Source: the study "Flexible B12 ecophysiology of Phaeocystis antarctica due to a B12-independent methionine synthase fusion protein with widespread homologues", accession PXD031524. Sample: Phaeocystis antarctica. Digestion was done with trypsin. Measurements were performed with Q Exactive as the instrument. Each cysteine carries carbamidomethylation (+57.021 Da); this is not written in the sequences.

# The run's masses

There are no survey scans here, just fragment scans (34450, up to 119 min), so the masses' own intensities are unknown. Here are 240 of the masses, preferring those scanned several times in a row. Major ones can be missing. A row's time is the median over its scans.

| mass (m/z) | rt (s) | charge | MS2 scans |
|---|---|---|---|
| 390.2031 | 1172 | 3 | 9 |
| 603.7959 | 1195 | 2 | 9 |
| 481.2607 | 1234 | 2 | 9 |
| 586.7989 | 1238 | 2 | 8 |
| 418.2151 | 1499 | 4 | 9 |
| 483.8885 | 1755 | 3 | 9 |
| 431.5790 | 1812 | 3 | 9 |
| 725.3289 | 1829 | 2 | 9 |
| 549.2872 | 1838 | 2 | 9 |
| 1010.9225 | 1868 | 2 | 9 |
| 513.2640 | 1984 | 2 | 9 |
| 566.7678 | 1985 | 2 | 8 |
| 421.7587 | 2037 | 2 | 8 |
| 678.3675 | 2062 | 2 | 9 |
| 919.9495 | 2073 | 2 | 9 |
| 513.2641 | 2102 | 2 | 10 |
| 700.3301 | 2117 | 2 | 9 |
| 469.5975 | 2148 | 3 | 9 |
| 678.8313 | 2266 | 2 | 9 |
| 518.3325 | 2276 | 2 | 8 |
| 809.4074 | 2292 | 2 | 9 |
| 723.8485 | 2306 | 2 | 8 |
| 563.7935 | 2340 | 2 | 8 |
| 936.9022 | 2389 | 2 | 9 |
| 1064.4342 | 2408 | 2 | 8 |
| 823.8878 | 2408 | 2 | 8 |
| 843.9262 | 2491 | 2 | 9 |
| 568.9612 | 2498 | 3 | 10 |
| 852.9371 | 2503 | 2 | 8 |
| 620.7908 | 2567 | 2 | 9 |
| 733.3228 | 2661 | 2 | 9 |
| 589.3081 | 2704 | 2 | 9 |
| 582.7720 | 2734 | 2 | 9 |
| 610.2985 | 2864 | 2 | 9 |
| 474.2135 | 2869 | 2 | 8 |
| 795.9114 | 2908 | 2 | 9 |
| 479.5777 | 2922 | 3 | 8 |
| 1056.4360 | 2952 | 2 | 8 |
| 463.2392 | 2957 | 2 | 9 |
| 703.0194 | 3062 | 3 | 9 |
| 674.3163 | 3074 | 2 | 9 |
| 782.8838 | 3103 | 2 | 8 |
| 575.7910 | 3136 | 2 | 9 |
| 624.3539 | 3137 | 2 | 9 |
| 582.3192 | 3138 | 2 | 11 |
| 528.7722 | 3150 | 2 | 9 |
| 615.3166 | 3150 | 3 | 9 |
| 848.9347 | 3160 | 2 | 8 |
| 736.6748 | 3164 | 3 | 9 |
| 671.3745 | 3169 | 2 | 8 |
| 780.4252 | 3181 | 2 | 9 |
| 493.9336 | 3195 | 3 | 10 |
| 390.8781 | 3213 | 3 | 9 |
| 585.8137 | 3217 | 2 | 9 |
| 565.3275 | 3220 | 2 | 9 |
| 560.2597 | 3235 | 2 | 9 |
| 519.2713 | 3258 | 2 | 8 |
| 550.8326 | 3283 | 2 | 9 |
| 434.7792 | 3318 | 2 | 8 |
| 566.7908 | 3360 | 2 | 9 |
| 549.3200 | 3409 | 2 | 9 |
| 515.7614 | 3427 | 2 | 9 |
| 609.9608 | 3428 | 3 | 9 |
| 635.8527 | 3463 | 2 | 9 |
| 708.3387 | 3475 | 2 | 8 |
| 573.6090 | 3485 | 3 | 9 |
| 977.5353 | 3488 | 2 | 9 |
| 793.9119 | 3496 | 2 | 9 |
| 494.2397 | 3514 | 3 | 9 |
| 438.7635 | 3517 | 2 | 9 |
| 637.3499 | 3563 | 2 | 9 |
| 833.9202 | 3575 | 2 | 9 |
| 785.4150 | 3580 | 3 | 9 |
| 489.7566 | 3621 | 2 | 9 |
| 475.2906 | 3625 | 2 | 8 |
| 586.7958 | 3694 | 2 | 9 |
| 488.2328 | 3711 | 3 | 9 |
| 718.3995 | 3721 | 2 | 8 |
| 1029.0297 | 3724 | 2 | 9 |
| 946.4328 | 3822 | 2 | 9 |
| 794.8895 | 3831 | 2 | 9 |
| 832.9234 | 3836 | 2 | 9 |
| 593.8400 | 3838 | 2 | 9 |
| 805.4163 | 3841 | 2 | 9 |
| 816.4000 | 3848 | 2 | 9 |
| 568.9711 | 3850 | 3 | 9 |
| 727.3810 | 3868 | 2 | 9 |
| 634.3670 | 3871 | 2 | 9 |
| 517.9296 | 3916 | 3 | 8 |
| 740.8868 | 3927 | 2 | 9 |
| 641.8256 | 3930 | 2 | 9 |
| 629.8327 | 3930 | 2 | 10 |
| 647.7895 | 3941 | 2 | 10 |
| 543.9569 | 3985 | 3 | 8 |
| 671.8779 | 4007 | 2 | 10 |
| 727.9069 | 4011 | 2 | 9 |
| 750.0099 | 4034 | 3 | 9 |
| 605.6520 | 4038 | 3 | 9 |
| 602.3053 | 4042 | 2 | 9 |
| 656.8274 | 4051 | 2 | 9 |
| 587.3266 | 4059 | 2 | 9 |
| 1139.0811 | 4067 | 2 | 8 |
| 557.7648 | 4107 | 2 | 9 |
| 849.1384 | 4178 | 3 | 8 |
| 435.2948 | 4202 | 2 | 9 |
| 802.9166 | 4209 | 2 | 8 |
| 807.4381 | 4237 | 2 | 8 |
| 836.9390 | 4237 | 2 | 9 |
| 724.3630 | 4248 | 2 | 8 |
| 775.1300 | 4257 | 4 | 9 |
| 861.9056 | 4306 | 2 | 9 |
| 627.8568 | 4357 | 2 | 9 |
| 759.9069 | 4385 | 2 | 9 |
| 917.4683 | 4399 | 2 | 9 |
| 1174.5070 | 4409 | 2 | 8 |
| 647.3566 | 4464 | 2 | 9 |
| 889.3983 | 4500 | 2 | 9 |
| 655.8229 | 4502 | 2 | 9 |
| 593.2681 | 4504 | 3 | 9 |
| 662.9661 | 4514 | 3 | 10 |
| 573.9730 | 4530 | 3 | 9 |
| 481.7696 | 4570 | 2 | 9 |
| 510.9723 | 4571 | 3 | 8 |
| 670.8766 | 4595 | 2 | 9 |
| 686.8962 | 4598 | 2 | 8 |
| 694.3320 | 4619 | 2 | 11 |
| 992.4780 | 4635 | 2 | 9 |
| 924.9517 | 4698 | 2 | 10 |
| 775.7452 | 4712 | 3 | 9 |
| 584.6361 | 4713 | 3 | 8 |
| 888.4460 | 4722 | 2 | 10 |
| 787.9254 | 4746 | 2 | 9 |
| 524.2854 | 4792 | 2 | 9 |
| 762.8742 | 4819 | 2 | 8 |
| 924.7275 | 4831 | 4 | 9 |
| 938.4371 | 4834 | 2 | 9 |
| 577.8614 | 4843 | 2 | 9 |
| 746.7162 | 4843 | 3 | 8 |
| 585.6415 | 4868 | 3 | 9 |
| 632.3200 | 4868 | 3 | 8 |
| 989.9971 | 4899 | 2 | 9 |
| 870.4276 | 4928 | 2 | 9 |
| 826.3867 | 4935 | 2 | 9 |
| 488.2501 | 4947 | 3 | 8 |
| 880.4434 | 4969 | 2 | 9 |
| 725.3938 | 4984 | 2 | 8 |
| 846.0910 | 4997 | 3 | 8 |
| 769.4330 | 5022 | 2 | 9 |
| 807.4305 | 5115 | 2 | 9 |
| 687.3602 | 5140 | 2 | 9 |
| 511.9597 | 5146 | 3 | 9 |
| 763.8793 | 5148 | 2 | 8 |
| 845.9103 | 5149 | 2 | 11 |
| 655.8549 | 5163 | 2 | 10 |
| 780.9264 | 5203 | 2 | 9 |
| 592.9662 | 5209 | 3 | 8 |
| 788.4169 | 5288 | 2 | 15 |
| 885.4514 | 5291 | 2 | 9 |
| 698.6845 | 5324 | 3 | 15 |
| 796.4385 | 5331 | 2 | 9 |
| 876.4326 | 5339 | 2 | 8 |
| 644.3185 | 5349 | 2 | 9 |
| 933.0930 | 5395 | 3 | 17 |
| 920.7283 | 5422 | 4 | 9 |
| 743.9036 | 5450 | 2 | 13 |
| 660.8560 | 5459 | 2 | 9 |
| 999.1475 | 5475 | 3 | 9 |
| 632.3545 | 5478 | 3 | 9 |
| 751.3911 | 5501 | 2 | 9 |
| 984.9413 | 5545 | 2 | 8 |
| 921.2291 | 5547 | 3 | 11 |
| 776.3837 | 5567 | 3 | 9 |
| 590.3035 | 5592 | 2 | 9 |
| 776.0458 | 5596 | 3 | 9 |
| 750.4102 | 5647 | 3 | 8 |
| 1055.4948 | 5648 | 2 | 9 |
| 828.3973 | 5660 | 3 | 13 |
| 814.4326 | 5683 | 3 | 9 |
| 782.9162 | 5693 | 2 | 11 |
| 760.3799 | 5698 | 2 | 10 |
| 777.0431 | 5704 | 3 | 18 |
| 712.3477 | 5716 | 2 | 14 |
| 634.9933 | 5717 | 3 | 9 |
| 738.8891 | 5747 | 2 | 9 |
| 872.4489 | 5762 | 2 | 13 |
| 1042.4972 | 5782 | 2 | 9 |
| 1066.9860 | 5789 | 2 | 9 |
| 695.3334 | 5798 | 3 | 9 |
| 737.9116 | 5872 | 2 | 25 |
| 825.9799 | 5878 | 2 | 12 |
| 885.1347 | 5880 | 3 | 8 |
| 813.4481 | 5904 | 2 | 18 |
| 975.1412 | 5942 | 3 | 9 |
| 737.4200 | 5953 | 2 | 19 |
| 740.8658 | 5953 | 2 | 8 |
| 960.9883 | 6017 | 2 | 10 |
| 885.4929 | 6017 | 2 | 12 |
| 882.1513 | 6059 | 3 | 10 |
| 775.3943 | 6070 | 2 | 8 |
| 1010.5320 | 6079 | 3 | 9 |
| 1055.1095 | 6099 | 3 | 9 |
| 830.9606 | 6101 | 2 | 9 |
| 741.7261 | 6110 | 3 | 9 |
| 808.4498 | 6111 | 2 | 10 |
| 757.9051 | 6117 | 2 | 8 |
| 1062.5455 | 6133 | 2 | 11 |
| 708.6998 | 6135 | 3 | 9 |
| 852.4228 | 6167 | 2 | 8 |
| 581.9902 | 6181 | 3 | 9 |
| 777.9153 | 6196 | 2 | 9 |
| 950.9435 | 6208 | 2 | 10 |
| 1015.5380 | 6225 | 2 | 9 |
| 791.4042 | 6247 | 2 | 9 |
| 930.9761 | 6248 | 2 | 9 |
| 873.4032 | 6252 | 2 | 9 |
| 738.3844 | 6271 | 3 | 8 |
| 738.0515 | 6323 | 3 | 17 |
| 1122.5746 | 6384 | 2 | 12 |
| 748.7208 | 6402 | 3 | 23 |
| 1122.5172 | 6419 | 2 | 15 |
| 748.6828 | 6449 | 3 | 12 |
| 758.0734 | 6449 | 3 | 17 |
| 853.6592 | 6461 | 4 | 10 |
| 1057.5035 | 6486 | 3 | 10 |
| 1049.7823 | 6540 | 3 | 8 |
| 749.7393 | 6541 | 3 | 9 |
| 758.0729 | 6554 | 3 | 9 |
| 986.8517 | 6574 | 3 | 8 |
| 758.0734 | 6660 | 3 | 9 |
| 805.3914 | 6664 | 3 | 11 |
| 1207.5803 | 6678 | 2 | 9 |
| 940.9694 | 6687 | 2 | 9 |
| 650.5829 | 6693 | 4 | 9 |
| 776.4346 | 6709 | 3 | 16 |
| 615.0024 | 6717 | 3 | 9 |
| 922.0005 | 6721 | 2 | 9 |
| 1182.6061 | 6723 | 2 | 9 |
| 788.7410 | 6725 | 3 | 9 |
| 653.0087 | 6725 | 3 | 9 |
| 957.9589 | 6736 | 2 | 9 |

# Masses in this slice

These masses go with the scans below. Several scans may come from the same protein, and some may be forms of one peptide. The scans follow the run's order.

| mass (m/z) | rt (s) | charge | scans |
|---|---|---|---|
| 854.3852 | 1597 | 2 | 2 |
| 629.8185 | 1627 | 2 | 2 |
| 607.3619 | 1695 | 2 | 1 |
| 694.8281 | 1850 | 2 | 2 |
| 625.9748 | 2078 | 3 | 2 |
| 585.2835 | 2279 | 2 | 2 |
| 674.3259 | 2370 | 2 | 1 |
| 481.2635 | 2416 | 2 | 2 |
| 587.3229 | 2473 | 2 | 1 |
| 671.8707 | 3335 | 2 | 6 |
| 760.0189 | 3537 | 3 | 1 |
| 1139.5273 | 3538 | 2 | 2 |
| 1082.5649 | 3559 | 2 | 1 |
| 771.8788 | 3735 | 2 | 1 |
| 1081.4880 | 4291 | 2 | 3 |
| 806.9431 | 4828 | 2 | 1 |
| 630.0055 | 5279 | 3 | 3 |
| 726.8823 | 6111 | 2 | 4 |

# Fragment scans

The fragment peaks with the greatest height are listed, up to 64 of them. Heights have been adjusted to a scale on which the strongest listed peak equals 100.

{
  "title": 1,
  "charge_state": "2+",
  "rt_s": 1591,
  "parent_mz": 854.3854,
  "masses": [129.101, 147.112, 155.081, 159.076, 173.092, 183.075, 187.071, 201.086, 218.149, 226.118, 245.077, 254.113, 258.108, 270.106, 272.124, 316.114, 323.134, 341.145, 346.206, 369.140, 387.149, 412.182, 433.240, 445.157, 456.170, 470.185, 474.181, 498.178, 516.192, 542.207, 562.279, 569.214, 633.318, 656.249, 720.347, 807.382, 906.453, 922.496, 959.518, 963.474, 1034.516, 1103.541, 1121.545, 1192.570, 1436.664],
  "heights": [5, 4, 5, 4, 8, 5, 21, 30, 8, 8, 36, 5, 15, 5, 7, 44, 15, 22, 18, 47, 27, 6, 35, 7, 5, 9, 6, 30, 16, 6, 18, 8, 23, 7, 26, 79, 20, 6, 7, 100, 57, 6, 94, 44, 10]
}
Best match: EAADEASAGVSSAESGAAK
How sure: 0.99
Lower-ranked matches: -
Protein: Uncharacterized protein (PANT1444_LOCUS16534, A0A7S0F2T6)
Ions assigned: y1-H2O = 129.101, y1 = 147.112, internal-AS = 159.076, a2 = 173.092, b2-H2O = 183.075, internal-AD = 187.071, b2 = 201.086, y2 = 218.149, internal-DE = 245.077, b3-H2O = 254.113, internal-AAD = 258.108, b3 = 272.124, internal-ADE = 316.114, y4 = 346.206, b4-H2O = 369.140, b4 = 387.149, y5 = 433.240, b5-H2O = 498.178, b5 = 516.192, y6 = 562.279, b6-H2O = 569.214, y7 = 633.318, b7-H2O = 656.249, y8 = 720.347, y9 = 807.382, y10 = 906.453, y11 = 963.474, y12 = 1034.516, y13-H2O = 1103.541, y13 = 1121.545, y14 = 1192.570, y16 = 1436.664

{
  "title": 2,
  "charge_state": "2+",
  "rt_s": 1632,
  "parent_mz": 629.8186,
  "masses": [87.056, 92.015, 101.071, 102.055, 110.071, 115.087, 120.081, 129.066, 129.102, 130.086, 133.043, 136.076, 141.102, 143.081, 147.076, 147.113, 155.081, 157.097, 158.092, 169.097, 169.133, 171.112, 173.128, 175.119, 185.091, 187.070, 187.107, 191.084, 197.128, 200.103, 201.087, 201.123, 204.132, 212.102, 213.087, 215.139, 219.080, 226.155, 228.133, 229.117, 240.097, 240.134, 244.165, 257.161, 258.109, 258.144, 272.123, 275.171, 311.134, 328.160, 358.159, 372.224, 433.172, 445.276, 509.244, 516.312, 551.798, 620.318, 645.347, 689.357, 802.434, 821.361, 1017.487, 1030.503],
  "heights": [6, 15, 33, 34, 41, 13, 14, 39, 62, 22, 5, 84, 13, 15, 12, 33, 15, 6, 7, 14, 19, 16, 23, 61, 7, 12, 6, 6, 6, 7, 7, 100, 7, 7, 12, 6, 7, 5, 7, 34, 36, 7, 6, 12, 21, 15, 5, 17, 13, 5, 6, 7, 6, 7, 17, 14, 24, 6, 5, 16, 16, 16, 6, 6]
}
Best match: DLEQQEAAVQK
How sure: 0.99
Lower-ranked matches: -
Protein: Uncharacterized protein (PANT1444_LOCUS11002, A0A7S0HPY3)
Ions assigned: immonium Q = 101.071, immonium E = 102.055, y1-H2O = 129.102, y1-NH3 = 130.086, y1 = 147.113, a2 = 201.123, b2 = 229.117, y2-H2O = 257.161, y2-NH3 = 258.144, internal-EAA = 272.123, y2 = 275.171, b3 = 358.159, y4 = 445.276, y5 = 516.312, y6 = 645.347, y9 = 1030.503

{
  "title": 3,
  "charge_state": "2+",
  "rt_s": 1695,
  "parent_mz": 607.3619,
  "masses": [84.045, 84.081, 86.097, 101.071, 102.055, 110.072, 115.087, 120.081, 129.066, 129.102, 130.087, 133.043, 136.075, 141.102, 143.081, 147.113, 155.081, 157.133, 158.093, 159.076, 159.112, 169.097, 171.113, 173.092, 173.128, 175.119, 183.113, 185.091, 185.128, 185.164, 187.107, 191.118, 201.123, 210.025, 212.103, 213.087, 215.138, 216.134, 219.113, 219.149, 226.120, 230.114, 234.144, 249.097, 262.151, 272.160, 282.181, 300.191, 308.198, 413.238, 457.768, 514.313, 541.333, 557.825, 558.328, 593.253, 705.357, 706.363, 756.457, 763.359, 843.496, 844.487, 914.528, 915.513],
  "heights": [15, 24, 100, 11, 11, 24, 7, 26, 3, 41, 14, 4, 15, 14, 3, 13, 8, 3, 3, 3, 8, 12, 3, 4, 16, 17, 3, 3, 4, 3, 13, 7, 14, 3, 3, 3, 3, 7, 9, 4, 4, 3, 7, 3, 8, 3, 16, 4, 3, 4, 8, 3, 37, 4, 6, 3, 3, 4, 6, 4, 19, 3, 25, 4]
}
Best match: VSIASSKPPLSK
How sure: 0.99
Lower-ranked matches: -
Protein: Uncharacterized protein (PANT1444_LOCUS1349, A0A7S0DZ20)
Ions assigned: immonium K-NH3 = 84.081, immonium L/I = 86.097, y1-H2O = 129.102, y1-NH3 = 130.087, y1 = 147.113, internal-IA-CO = 157.133, internal-AS = 159.076, a2 = 159.112, b2-H2O = 169.097, internal-SI-CO = 173.128, internal-SI-H2O = 183.113, internal-IA = 185.128, b2 = 187.107, internal-SI = 201.123, y2-H2O = 216.134, y2 = 234.144, internal-SIA = 272.160, b3-H2O = 282.181, b3 = 300.191, internal-PPL = 308.198, y9^2 = 457.768, y10^2 = 514.313, y5 = 541.333, y11^2 = 557.825, y7 = 756.457, y8 = 843.496, y9 = 914.528

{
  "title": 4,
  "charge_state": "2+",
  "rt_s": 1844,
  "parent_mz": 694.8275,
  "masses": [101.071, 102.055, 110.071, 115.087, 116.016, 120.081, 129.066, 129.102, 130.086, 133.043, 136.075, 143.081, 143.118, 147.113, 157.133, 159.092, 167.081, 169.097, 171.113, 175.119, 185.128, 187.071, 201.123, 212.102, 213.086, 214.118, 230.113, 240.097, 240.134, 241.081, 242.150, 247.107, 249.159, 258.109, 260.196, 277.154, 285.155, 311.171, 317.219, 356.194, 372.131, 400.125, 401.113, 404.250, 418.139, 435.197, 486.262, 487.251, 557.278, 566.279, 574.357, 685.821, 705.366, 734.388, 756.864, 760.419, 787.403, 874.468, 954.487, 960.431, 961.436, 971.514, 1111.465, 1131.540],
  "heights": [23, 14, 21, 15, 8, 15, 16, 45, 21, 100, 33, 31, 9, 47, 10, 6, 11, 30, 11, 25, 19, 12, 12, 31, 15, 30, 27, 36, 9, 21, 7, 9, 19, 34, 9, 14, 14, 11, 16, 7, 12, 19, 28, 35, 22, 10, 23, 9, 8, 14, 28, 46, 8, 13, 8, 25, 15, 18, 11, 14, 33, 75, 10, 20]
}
Best match: QECPNGEGISGLK
How sure: 0.99
Lower-ranked matches: -
Protein: SAM domain-containing protein (PANT1444_LOCUS18437, A0A7S0HZ11)
Ions assigned: a1 = 101.071, immonium E = 102.055, y1-H2O = 129.102, y1-NH3 = 130.086, immonium C(cam) = 133.043, internal-GI-CO = 143.118, y1 = 147.113, internal-GI = 171.113, internal-GE = 187.071, internal-IS = 201.123, internal-PN = 212.102, a2 = 230.113, b2-H2O = 240.097, b2-NH3 = 241.081, b2 = 258.109, y2 = 260.196, y3 = 317.219, internal-CPN = 372.131, b3-H2O = 400.125, b3-NH3 = 401.113, y4 = 404.250, b3 = 418.139, y10^2 = 486.262, y11-H2O^2 = 557.278, y11^2 = 566.279, y6 = 574.357, precursor-H2O^2 = 685.821, y8 = 760.419, y9 = 874.468, y10-NH3 = 954.487, y10 = 971.514, y11 = 1131.540

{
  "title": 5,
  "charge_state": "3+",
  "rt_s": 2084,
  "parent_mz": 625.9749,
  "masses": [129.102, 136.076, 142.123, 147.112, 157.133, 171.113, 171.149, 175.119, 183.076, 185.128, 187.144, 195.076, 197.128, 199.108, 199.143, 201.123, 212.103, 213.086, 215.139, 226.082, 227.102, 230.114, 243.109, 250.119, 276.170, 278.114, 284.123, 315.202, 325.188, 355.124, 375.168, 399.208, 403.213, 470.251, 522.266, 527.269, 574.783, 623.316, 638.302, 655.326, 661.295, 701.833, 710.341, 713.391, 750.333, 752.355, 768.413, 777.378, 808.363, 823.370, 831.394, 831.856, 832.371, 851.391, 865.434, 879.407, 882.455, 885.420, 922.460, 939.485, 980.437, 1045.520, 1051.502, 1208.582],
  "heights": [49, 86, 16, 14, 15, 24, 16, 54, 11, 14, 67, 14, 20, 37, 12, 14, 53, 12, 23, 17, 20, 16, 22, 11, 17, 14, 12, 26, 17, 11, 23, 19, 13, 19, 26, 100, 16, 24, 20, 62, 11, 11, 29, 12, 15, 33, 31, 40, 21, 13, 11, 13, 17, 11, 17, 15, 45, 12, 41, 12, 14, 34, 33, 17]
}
Best match: LTQNPNYYNLQGASHR
How sure: 0.99
Lower-ranked matches: -
Protein: Helicase ATP-binding domain-containing protein (PANT1444_LOCUS15778, A0A7S0F0X3)
Ions assigned: immonium Y = 136.076, y1 = 175.119, a2 = 187.144, b2-H2O = 197.128, internal-NP = 212.103, b2 = 215.139, internal-TQ = 230.114, internal-QN = 243.109, internal-NY-CO = 250.119, internal-NY = 278.114, a3 = 315.202, b3-H2O = 325.188, internal-PNY = 375.168, y3 = 399.208, y4 = 470.251, y5 = 527.269, y6-NH3 = 638.302, y6 = 655.326, y12-NH3^2 = 701.833, y12^2 = 710.341, y7 = 768.413, b7 = 831.394, b15^2 = 851.391, y8-NH3 = 865.434, y8 = 882.455, y9 = 1045.520, y10 = 1208.582

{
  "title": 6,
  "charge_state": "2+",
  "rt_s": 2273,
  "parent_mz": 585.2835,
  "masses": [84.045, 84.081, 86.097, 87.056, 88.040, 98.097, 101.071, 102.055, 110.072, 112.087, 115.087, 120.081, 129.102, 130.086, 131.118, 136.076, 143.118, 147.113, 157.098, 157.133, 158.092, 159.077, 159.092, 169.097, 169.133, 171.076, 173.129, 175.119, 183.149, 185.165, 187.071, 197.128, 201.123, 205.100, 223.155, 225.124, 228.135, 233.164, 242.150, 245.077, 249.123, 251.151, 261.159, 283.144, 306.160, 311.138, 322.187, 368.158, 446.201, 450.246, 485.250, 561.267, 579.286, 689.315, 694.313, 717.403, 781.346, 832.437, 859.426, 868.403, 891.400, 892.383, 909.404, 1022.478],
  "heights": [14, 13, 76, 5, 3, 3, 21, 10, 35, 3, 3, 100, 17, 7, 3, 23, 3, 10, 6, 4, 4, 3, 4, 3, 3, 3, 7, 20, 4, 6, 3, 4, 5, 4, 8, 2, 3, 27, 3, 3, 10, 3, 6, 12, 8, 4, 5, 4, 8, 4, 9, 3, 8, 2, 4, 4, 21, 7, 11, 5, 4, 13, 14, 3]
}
Best match: FLQSDEQFR
How sure: 0.90
Lower-ranked matches: -
Ions assigned: immonium E-H2O = 84.045, immonium L/I = 86.097, immonium D = 88.040, immonium Q = 101.071, immonium E = 102.055, immonium R-NH3 = 112.087, immonium F = 120.081, y1-NH3 = 158.092, y1 = 175.119, a2 = 233.164, internal-LQ = 242.150, internal-DE = 245.077, b2 = 261.159, y2 = 322.187, y7-H2O^2 = 446.201, y3 = 450.246, y4 = 579.286, y5 = 694.313, y6 = 781.346, y7-H2O = 891.400, y7-NH3 = 892.383, y7 = 909.404

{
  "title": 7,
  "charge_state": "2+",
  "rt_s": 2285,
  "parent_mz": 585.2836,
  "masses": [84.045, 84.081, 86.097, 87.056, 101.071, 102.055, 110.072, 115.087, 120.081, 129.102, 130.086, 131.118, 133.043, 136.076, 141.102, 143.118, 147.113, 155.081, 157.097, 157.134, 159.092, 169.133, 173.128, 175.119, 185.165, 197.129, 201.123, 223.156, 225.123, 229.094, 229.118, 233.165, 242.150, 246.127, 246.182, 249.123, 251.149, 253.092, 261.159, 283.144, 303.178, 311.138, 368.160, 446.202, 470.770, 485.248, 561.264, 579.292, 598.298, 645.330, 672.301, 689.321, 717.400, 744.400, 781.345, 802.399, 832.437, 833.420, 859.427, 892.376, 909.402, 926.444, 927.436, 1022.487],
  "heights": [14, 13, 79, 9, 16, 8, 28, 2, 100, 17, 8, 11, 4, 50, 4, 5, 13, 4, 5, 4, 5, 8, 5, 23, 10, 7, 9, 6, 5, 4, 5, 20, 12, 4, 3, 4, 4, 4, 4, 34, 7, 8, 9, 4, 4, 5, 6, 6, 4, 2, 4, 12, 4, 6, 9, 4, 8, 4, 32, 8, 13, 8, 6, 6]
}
Best match: FYGLQEEQR
How sure: 0.99
Lower-ranked matches: -
Protein: SAM domain-containing protein (PANT1444_LOCUS18437, A0A7S0HZ11)
Ions assigned: immonium E-H2O = 84.045, immonium L/I = 86.097, immonium Q = 101.071, immonium E = 102.055, immonium F = 120.081, immonium Y = 136.076, y1 = 175.119, internal-LQ = 242.150, a2 = 283.144, y2 = 303.178, b2 = 311.138, b3 = 368.160, y4 = 561.264, y5-NH3 = 672.301, y5 = 689.321, y6 = 802.399, y7 = 859.427, y8 = 1022.487

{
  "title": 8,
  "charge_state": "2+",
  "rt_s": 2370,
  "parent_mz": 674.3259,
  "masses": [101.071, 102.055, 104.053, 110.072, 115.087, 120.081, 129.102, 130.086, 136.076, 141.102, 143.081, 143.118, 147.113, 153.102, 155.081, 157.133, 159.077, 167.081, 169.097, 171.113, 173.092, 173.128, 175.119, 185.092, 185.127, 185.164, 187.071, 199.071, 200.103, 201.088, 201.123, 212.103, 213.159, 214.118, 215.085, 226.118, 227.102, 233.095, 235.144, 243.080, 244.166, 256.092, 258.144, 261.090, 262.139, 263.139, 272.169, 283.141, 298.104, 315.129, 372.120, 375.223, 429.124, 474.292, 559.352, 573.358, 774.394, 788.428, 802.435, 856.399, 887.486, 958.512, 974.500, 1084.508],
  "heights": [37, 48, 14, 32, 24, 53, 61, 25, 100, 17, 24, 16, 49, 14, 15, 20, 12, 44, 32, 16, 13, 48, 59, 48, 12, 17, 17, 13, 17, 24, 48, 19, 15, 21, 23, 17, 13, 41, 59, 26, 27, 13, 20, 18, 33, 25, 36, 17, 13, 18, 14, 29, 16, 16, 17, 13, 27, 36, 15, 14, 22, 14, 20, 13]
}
Best match: EMEADQAVVLDK
How sure: 0.99
Lower-ranked matches: -
Protein: Helicase ATP-binding domain-containing protein (PANT1444_LOCUS15778, A0A7S0F0X3)
Ions assigned: immonium Q = 101.071, a1 = 102.055, immonium M = 104.053, y1-H2O = 129.102, y1-NH3 = 130.086, y1 = 147.113, a2 = 233.095, b2-H2O = 243.080, b2 = 261.090, y2 = 262.139, internal-ADQ = 315.129, b3-H2O = 372.120, y3 = 375.223, y4 = 474.292, y5 = 573.358, y8 = 887.486, y9 = 958.512

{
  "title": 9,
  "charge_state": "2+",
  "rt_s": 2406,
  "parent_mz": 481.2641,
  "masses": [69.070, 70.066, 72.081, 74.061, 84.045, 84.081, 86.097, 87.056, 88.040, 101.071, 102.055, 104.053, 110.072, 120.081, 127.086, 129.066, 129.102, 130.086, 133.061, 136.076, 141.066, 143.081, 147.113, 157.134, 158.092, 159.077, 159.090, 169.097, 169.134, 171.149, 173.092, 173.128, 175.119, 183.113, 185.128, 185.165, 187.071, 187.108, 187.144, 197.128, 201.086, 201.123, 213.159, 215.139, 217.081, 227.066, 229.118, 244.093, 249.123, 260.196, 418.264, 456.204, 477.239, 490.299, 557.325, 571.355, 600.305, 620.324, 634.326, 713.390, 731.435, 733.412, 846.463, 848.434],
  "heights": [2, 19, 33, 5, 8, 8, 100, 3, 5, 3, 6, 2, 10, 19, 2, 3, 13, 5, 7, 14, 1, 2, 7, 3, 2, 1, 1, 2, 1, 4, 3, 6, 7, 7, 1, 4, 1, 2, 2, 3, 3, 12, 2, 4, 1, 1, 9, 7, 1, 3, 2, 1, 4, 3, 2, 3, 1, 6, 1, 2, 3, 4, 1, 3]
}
Best match: LDISDGTLK
How sure: 0.99
Lower-ranked matches: -
Protein: Uncharacterized protein (PANT1444_LOCUS1349, A0A7S0DZ20)
Ions assigned: immonium T = 74.061, immonium K-NH3 = 84.081, immonium L/I = 86.097, immonium D = 88.040, y1-H2O = 129.102, y1-NH3 = 130.086, y1 = 147.113, a2 = 201.123, b2 = 229.118, y2 = 260.196, y4 = 418.264, y6 = 620.324, y7 = 733.412, y8 = 848.434

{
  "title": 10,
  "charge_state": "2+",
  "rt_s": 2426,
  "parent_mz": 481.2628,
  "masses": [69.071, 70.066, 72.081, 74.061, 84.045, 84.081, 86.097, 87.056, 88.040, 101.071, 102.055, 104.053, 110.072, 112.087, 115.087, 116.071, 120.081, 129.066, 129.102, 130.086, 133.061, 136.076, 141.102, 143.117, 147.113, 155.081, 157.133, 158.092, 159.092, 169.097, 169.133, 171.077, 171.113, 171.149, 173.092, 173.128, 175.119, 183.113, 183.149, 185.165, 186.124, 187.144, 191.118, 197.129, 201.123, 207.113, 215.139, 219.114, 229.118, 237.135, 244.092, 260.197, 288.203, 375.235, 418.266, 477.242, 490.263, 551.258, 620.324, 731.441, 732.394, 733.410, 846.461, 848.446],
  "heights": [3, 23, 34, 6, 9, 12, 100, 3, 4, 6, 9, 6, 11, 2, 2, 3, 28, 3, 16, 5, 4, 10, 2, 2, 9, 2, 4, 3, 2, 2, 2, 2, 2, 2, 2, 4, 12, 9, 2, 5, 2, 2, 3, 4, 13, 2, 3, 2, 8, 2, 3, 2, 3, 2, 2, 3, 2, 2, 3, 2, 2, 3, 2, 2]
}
The same precursor as scan 9 and at about the same time. Shared peaks include scan 9's b2, y1, y2, y4, y6 and y7.
Best match: LDISDGTLK
How sure: 0.99
Lower-ranked matches: -
Protein: Uncharacterized protein (PANT1444_LOCUS1349, A0A7S0DZ20)
Ions assigned: immonium T = 74.061, immonium K-NH3 = 84.081, immonium L/I = 86.097, immonium D = 88.040, y1-H2O = 129.102, y1-NH3 = 130.086, y1 = 147.113, a2 = 201.123, b2 = 229.118, y2 = 260.197, y4 = 418.266, y6 = 620.324, y7 = 733.410

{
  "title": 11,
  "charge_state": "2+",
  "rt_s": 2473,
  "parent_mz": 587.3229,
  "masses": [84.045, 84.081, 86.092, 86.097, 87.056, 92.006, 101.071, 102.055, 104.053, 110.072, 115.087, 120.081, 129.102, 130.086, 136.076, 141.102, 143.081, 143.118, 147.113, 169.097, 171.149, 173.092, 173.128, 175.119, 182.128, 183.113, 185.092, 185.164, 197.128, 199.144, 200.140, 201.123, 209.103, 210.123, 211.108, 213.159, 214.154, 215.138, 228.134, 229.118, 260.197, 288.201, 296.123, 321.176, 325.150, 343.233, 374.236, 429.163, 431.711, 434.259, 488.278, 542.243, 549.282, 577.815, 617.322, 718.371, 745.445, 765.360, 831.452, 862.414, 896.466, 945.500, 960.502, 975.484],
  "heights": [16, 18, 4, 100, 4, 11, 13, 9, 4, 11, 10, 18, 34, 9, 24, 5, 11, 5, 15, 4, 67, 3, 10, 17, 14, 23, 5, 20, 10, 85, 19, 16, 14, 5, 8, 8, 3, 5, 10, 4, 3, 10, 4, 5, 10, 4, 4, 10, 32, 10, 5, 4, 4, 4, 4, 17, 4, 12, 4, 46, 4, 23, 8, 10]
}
Best match: VVLPSEDLSSK
How sure: 0.99
Lower-ranked matches: -
Protein: Ribosomal protein (PANT1444_LOCUS17041, A0A7S0F5E8)
Ions assigned: immonium E-H2O = 84.045, immonium K-NH3 = 84.081, immonium L/I = 86.097, immonium E = 102.055, y1-H2O = 129.102, y1-NH3 = 130.086, y1 = 147.113, a2 = 171.149, internal-LS-CO = 173.128, internal-LS-H2O = 183.113, internal-PS = 185.092, internal-VL-CO = 185.164, b2 = 199.144, internal-LS = 201.123, internal-VL = 213.159, internal-DL = 229.118, y3 = 321.176, internal-PSED = 429.163, y8^2 = 431.711, y4 = 434.259, internal-PSEDL = 542.243, y5 = 549.282, y7 = 765.360, y8 = 862.414

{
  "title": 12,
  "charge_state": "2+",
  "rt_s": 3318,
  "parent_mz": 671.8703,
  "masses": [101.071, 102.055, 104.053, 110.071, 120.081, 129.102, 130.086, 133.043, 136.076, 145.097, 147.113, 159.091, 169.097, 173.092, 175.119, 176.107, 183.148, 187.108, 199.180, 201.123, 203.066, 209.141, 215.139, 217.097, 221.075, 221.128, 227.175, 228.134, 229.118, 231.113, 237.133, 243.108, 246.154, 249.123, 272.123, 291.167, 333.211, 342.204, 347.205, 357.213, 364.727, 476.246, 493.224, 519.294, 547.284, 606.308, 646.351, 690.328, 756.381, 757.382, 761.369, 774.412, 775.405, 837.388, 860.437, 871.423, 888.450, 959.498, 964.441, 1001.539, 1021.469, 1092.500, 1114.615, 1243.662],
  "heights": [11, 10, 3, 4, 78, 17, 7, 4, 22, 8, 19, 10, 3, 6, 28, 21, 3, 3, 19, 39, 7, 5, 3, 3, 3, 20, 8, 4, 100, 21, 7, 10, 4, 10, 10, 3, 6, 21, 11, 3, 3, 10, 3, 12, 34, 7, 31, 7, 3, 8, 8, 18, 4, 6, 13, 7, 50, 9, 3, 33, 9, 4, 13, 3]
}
Best match: EVLLP(+15.99)EPM(+15.99)AIAK
How sure: 0.85
Lower-ranked matches: -
Protein: Uncharacterized protein (PANT1444_LOCUS1349, A0A7S0DZ20)
Ions assigned: a1 = 102.055, immonium M = 104.053, y1-H2O = 129.102, y1-NH3 = 130.086, y1 = 147.113, a2 = 201.123, b2 = 229.118, b3 = 342.204, y6 = 646.351, y7-H2O = 757.382, y7 = 775.405, y8-NH3 = 871.423, y8 = 888.450, y9 = 1001.539, y10 = 1114.615

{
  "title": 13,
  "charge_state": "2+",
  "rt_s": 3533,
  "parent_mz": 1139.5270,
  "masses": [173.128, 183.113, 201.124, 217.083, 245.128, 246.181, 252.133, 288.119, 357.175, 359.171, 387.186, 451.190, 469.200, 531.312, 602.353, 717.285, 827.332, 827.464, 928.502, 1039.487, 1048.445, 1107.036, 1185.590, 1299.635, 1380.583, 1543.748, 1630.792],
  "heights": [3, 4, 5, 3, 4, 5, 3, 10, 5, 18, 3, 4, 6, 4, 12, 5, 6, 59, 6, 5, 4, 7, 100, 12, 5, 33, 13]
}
Best match: VTADTCSPFNPCTPQAGDIVK
How sure: 0.99
Lower-ranked matches: -
Protein: peptidylprolyl isomerase (PANT1444_LOCUS11802, A0A7S0EQA8)
Ions assigned: a2 = 173.128, b2-H2O = 183.113, b2 = 201.124, internal-DT = 217.083, internal-PF = 245.128, y2 = 246.181, internal-TAD = 288.119, internal-AGDI = 357.175, internal-PFN = 359.171, b4 = 387.186, y5 = 531.312, y6 = 602.353, b7-H2O = 717.285, y8 = 827.464, y9 = 928.502, y19^2 = 1039.487, y11 = 1185.590, y12 = 1299.635, y14 = 1543.748, y15 = 1630.792

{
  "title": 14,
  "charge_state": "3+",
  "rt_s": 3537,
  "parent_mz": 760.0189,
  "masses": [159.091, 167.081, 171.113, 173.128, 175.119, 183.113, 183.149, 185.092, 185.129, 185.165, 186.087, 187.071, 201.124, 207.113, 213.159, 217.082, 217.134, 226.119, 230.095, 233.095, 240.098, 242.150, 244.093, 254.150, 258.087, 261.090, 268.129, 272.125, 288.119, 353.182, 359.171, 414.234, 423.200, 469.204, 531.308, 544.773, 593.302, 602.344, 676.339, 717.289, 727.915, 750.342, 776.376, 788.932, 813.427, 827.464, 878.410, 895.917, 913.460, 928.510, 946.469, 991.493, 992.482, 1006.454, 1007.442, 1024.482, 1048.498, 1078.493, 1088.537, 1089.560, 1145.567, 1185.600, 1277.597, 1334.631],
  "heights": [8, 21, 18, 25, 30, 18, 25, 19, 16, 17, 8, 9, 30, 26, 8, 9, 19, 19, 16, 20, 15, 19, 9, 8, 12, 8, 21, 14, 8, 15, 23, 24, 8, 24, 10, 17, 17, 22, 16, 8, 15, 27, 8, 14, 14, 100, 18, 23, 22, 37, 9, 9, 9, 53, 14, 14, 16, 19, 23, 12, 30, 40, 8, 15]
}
The same neutral mass as scan 13, at another charge and at about the same time. Shared peaks include scan 13's b2, y5, y6, y8, y9 and y11.
Best match: VTADTCSPFNPCTPQAGDIVK
How sure: 0.90
Lower-ranked matches: -
Protein: peptidylprolyl isomerase (PANT1444_LOCUS11802, A0A7S0EQA8)
Ions assigned: a2 = 173.128, b2-H2O = 183.113, b2 = 201.124, internal-AGD = 244.093, b3-H2O = 254.150, internal-TAD = 288.119, internal-PFN = 359.171, y8^2 = 414.234, internal-PQAGD = 469.204, y5 = 531.308, y10^2 = 544.773, y11^2 = 593.302, y6 = 602.344, b7-H2O = 717.289, y8 = 827.464, y16^2 = 895.917, y9 = 928.510, y10 = 1088.537, y11 = 1185.600

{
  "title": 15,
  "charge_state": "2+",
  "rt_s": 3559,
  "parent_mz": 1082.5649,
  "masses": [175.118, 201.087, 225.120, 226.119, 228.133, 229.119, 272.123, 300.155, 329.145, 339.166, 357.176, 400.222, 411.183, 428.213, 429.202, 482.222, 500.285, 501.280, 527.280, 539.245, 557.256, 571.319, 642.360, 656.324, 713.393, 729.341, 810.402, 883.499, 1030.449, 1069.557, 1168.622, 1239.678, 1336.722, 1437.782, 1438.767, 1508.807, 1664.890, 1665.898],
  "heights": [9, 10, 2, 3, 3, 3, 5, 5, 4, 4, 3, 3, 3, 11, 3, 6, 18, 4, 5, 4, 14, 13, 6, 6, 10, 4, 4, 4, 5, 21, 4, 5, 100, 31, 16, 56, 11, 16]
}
Best match: EVAEAGVATPAVGEAVAAAPVER
How sure: 0.99
Lower-ranked matches: -
Protein: RRM domain-containing protein (PANT1444_LOCUS1263, A0A7S0HCA2)
Ions assigned: y1 = 175.118, internal-AE = 201.087, internal-AGV = 228.133, b2 = 229.119, internal-AEA = 272.123, b3 = 300.155, internal-AEAG = 329.145, internal-EAGV = 357.176, b4-H2O = 411.183, b4 = 429.202, b5-H2O = 482.222, y4 = 500.285, b6-H2O = 539.245, b6 = 557.256, y5 = 571.319, y6 = 642.360, b7 = 656.324, y7 = 713.393, b9-H2O = 810.402, y9 = 883.499, y11 = 1069.557, y12 = 1168.622, y13 = 1239.678, y14 = 1336.722, y15 = 1437.782, y16 = 1508.807, y18 = 1664.890, y18 M+1 = 1665.898

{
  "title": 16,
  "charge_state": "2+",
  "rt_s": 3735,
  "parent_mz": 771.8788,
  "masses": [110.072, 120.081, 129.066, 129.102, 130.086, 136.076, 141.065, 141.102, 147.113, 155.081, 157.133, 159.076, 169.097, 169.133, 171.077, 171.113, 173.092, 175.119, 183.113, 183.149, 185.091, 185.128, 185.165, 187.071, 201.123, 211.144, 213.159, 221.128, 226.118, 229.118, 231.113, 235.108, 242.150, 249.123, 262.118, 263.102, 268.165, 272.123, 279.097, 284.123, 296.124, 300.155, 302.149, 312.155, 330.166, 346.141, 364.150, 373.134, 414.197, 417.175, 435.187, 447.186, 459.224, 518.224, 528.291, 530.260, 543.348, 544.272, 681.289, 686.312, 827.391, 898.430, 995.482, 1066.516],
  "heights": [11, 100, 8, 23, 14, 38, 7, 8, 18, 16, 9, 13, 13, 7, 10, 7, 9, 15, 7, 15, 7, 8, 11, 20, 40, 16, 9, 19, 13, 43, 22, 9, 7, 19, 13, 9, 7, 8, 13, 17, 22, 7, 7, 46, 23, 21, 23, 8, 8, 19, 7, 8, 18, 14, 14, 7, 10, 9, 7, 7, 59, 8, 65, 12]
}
Best match: LDFTAPAPGEYAYK
How sure: 0.95
Lower-ranked matches: -
Protein: Helicase ATP-binding domain-containing protein (PANT1444_LOCUS15778, A0A7S0F0X3)
Ions assigned: immonium F = 120.081, y1-H2O = 129.102, y1-NH3 = 130.086, immonium Y = 136.076, internal-AP-CO = 141.102, y1 = 147.113, internal-PG = 155.081, internal-GE-CO = 159.076, internal-AP = 169.097, internal-TA = 173.092, internal-GE = 187.071, a2 = 201.123, internal-FT-CO = 221.128, internal-APG = 226.118, b2 = 229.118, internal-FT-H2O = 231.113, internal-YA = 235.108, internal-FT = 249.123, internal-DF = 263.102, internal-PGE = 284.123, internal-DFT-H2O = 346.141, internal-DFT = 364.150, y7^2 = 414.197, internal-DFTA = 435.187, internal-PGEY = 447.186, b4-H2O = 459.224, internal-PGEYA = 518.224, b5-H2O = 530.260, y4 = 544.272, internal-PGEYAY = 681.289, y7 = 827.391, y8 = 898.430, y9 = 995.482, y10 = 1066.516

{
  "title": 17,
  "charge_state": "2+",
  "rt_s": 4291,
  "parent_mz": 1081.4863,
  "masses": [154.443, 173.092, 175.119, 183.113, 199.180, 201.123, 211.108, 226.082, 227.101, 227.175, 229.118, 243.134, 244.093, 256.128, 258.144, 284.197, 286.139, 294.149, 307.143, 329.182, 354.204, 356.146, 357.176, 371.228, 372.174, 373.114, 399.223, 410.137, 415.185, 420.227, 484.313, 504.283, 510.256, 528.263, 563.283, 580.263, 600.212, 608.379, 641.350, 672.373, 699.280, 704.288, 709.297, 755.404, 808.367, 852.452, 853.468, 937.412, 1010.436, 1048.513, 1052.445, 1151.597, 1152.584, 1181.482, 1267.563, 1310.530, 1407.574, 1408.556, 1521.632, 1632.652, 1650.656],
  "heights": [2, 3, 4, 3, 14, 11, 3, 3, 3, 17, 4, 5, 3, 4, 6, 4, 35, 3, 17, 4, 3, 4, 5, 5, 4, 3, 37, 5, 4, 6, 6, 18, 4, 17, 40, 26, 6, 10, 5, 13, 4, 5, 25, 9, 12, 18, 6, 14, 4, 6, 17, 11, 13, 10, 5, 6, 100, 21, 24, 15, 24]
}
Best match: LLGDIENPEEDEVECLCK
How sure: 0.99
Lower-ranked matches: -
Protein: MIF4G domain-containing protein (PANT1444_LOCUS5558, A0A7S0HFH4)
Ions assigned: a2 = 199.180, internal-DI-CO = 201.123, internal-EN-H2O = 226.082, internal-PE = 227.101, b2 = 227.175, internal-DI = 229.118, internal-IE = 243.134, internal-EN = 244.093, b3 = 284.197, internal-LGD = 286.139, y2 = 307.143, internal-PEE = 356.146, internal-IEN = 357.176, a4 = 371.228, b4 = 399.223, internal-GDIE = 415.185, y3 = 420.227, y4 = 580.263, internal-PEEDE = 600.212, b6 = 641.350, internal-PEEDEV = 699.280, y11^2 = 704.288, y5 = 709.297, b7 = 755.404, y6 = 808.367, b8 = 852.452, y7 = 937.412, y8 = 1052.445, y9 = 1181.482, y10 = 1310.530, y11 = 1407.574, y12 = 1521.632, y13-H2O = 1632.652, y13 = 1650.656

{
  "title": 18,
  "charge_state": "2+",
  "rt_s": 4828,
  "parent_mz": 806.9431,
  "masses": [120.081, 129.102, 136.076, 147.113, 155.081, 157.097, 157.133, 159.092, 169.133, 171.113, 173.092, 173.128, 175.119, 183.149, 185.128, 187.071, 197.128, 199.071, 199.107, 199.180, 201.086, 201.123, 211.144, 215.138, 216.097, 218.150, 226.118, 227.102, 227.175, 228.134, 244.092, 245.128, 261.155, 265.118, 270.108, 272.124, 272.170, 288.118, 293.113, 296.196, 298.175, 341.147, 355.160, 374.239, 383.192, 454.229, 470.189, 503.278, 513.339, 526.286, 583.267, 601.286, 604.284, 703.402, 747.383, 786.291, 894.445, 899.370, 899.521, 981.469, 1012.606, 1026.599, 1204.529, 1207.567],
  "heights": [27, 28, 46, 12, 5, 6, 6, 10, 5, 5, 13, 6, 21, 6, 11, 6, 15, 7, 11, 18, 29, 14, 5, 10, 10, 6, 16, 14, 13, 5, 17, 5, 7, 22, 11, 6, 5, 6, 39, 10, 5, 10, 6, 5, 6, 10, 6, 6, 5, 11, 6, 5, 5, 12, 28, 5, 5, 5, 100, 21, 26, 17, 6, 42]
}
Best match: EAAESLIPVTVELGGK
How sure: 0.98
Lower-ranked matches: -
Protein: Aldehyde dehydrogenase domain-containing protein (PANT1444_LOCUS3514, A0A6T7PQX6)
Ions assigned: y1-H2O = 129.102, y1 = 147.113, a2 = 173.092, b2 = 201.086, internal-LGG = 228.134, y3 = 261.155, internal-AES-H2O = 270.108, b3 = 272.124, internal-AES = 288.118, internal-PVT = 298.175, y4 = 374.239, b5-H2O = 470.189, y5 = 503.278, internal-PVTVE = 526.286, b6-H2O = 583.267, b6 = 601.286, y7 = 703.402, y9 = 899.521, y10 = 1012.606

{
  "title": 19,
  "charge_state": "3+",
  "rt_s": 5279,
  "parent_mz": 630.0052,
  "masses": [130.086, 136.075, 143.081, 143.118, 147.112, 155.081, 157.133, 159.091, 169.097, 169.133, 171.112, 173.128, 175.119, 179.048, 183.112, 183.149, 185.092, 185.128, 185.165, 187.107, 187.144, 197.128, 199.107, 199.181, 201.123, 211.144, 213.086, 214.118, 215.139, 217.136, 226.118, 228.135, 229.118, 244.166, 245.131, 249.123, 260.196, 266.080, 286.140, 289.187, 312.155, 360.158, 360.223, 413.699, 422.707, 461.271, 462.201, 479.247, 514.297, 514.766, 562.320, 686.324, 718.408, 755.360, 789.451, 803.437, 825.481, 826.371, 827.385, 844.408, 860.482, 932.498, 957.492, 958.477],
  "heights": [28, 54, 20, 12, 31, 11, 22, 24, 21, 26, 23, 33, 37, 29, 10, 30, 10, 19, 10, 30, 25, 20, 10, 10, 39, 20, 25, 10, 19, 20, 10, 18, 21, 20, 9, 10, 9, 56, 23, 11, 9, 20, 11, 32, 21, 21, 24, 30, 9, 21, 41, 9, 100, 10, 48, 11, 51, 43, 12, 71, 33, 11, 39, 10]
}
Best match: TPASTIDSALAAAGVTTAAAK
How sure: 0.99
Lower-ranked matches: -
Protein: Uncharacterized protein (PANT1444_LOCUS11080, A0A7S0EQ53)
Ions assigned: y1-NH3 = 130.086, y1 = 147.112, a2 = 171.112, b2 = 199.107, y2-NH3 = 201.123, internal-AAA = 214.118, internal-AGV = 228.135, y3 = 289.187, y4 = 360.223, y5 = 461.271, y12-NH3^2 = 514.297, y6 = 562.320, y8 = 718.408, b8-H2O = 755.360, y9 = 789.451, b9 = 844.408, y10 = 860.482, b10 = 957.492

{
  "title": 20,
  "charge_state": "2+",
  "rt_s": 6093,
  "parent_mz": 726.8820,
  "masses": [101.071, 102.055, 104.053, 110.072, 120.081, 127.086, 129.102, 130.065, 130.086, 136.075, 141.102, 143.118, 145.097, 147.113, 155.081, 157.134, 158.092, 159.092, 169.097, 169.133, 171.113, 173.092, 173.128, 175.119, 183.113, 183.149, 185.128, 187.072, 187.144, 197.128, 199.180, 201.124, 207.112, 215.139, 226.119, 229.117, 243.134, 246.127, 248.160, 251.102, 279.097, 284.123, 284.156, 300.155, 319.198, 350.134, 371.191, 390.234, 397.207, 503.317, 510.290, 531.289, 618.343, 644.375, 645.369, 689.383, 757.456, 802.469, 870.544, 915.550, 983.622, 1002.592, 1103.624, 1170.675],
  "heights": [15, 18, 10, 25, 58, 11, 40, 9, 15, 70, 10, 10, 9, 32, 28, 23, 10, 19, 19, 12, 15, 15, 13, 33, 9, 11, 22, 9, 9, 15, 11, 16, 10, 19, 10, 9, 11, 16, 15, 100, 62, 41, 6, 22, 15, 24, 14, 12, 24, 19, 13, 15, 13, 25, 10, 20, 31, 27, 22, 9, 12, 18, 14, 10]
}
Best match: DYATSILADLAATK
How sure: 0.99
Lower-ranked matches: -
Protein: Uncharacterized protein (PANT1444_LOCUS11002, A0A7S0HPY3)
Ions assigned: y1-H2O = 129.102, y1-NH3 = 130.086, immonium Y = 136.075, y1 = 147.113, y2 = 248.160, a2 = 251.102, b2 = 279.097, internal-LAD = 300.155, y3 = 319.198, b3 = 350.134, internal-ADLA = 371.191, y4 = 390.234, y5 = 503.317, y6 = 618.343, y7 = 689.383, y8 = 802.469, y9 = 915.550, y10 = 1002.592, y11 = 1103.624

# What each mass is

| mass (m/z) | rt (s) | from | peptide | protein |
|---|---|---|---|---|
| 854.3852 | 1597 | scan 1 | EAADEASAGVSSAESGAAK | Uncharacterized protein (A0A7S0F2T6) |
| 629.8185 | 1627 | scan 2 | DLEQQEAAVQK | Uncharacterized protein (A0A7S0HPY3) |
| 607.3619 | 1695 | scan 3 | VSIASSKPPLSK | Uncharacterized protein (A0A7S0DZ20) |
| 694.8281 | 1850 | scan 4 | QECPNGEGISGLK | SAM domain-containing protein (A0A7S0HZ11) |
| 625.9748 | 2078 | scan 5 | LTQNPNYYNLQGASHR | Helicase ATP-binding domain-containing protein (A0A7S0F0X3) |
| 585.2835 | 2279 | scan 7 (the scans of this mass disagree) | FYGLQEEQR | SAM domain-containing protein (A0A7S0HZ11) |
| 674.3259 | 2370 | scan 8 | EMEADQAVVLDK | Helicase ATP-binding domain-containing protein (A0A7S0F0X3) |
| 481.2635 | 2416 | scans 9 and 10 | LDISDGTLK | Uncharacterized protein (A0A7S0DZ20) |
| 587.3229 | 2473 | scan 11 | VVLPSEDLSSK | Ribosomal protein (A0A7S0F5E8) |
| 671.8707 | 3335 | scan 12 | EVLLP(+15.99)EPM(+15.99)AIAK | Uncharacterized protein (A0A7S0DZ20) |
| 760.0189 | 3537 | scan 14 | VTADTCSPFNPCTPQAGDIVK | peptidylprolyl isomerase (A0A7S0EQA8) |
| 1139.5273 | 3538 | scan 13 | VTADTCSPFNPCTPQAGDIVK | peptidylprolyl isomerase (A0A7S0EQA8) |
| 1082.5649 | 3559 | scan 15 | EVAEAGVATPAVGEAVAAAPVER | RRM domain-containing protein (A0A7S0HCA2) |
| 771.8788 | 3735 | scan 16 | LDFTAPAPGEYAYK | Helicase ATP-binding domain-containing protein (A0A7S0F0X3) |
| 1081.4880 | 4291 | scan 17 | LLGDIENPEEDEVECLCK | MIF4G domain-containing protein (A0A7S0HFH4) |
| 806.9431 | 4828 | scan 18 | EAAESLIPVTVELGGK | Aldehyde dehydrogenase domain-containing protein (A0A6T7PQX6) |
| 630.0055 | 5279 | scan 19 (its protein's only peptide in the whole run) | TPASTIDSALAAAGVTTAAAK | Uncharacterized protein (A0A7S0EQ53) (rests on one peptide) |
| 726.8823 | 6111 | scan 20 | DYATSILADLAATK | Uncharacterized protein (A0A7S0HPY3) |

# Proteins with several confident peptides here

- Scans 2 and 20: 2 peptides of Uncharacterized protein (PANT1444_LOCUS11002, A0A7S0HPY3). These scans cover residues 44-57 and 128-138 of its 361 residues.
- Scans 3, 9, 10 and 12: 3 peptides of Uncharacterized protein (PANT1444_LOCUS1349, A0A7S0DZ20). These scans cover residues 121-132, 140-148 and 156-167 of its 211 residues.
- Scans 4 and 7: 2 peptides of SAM domain-containing protein (PANT1444_LOCUS18437, A0A7S0HZ11). These scans cover residues 144-165 of its 393 residues.
- Scans 5, 8 and 16: 3 peptides of Helicase ATP-binding domain-containing protein (PANT1444_LOCUS15778, A0A7S0F0X3). These scans cover residues 397-412, 540-551 and 729-742 of its 782 residues.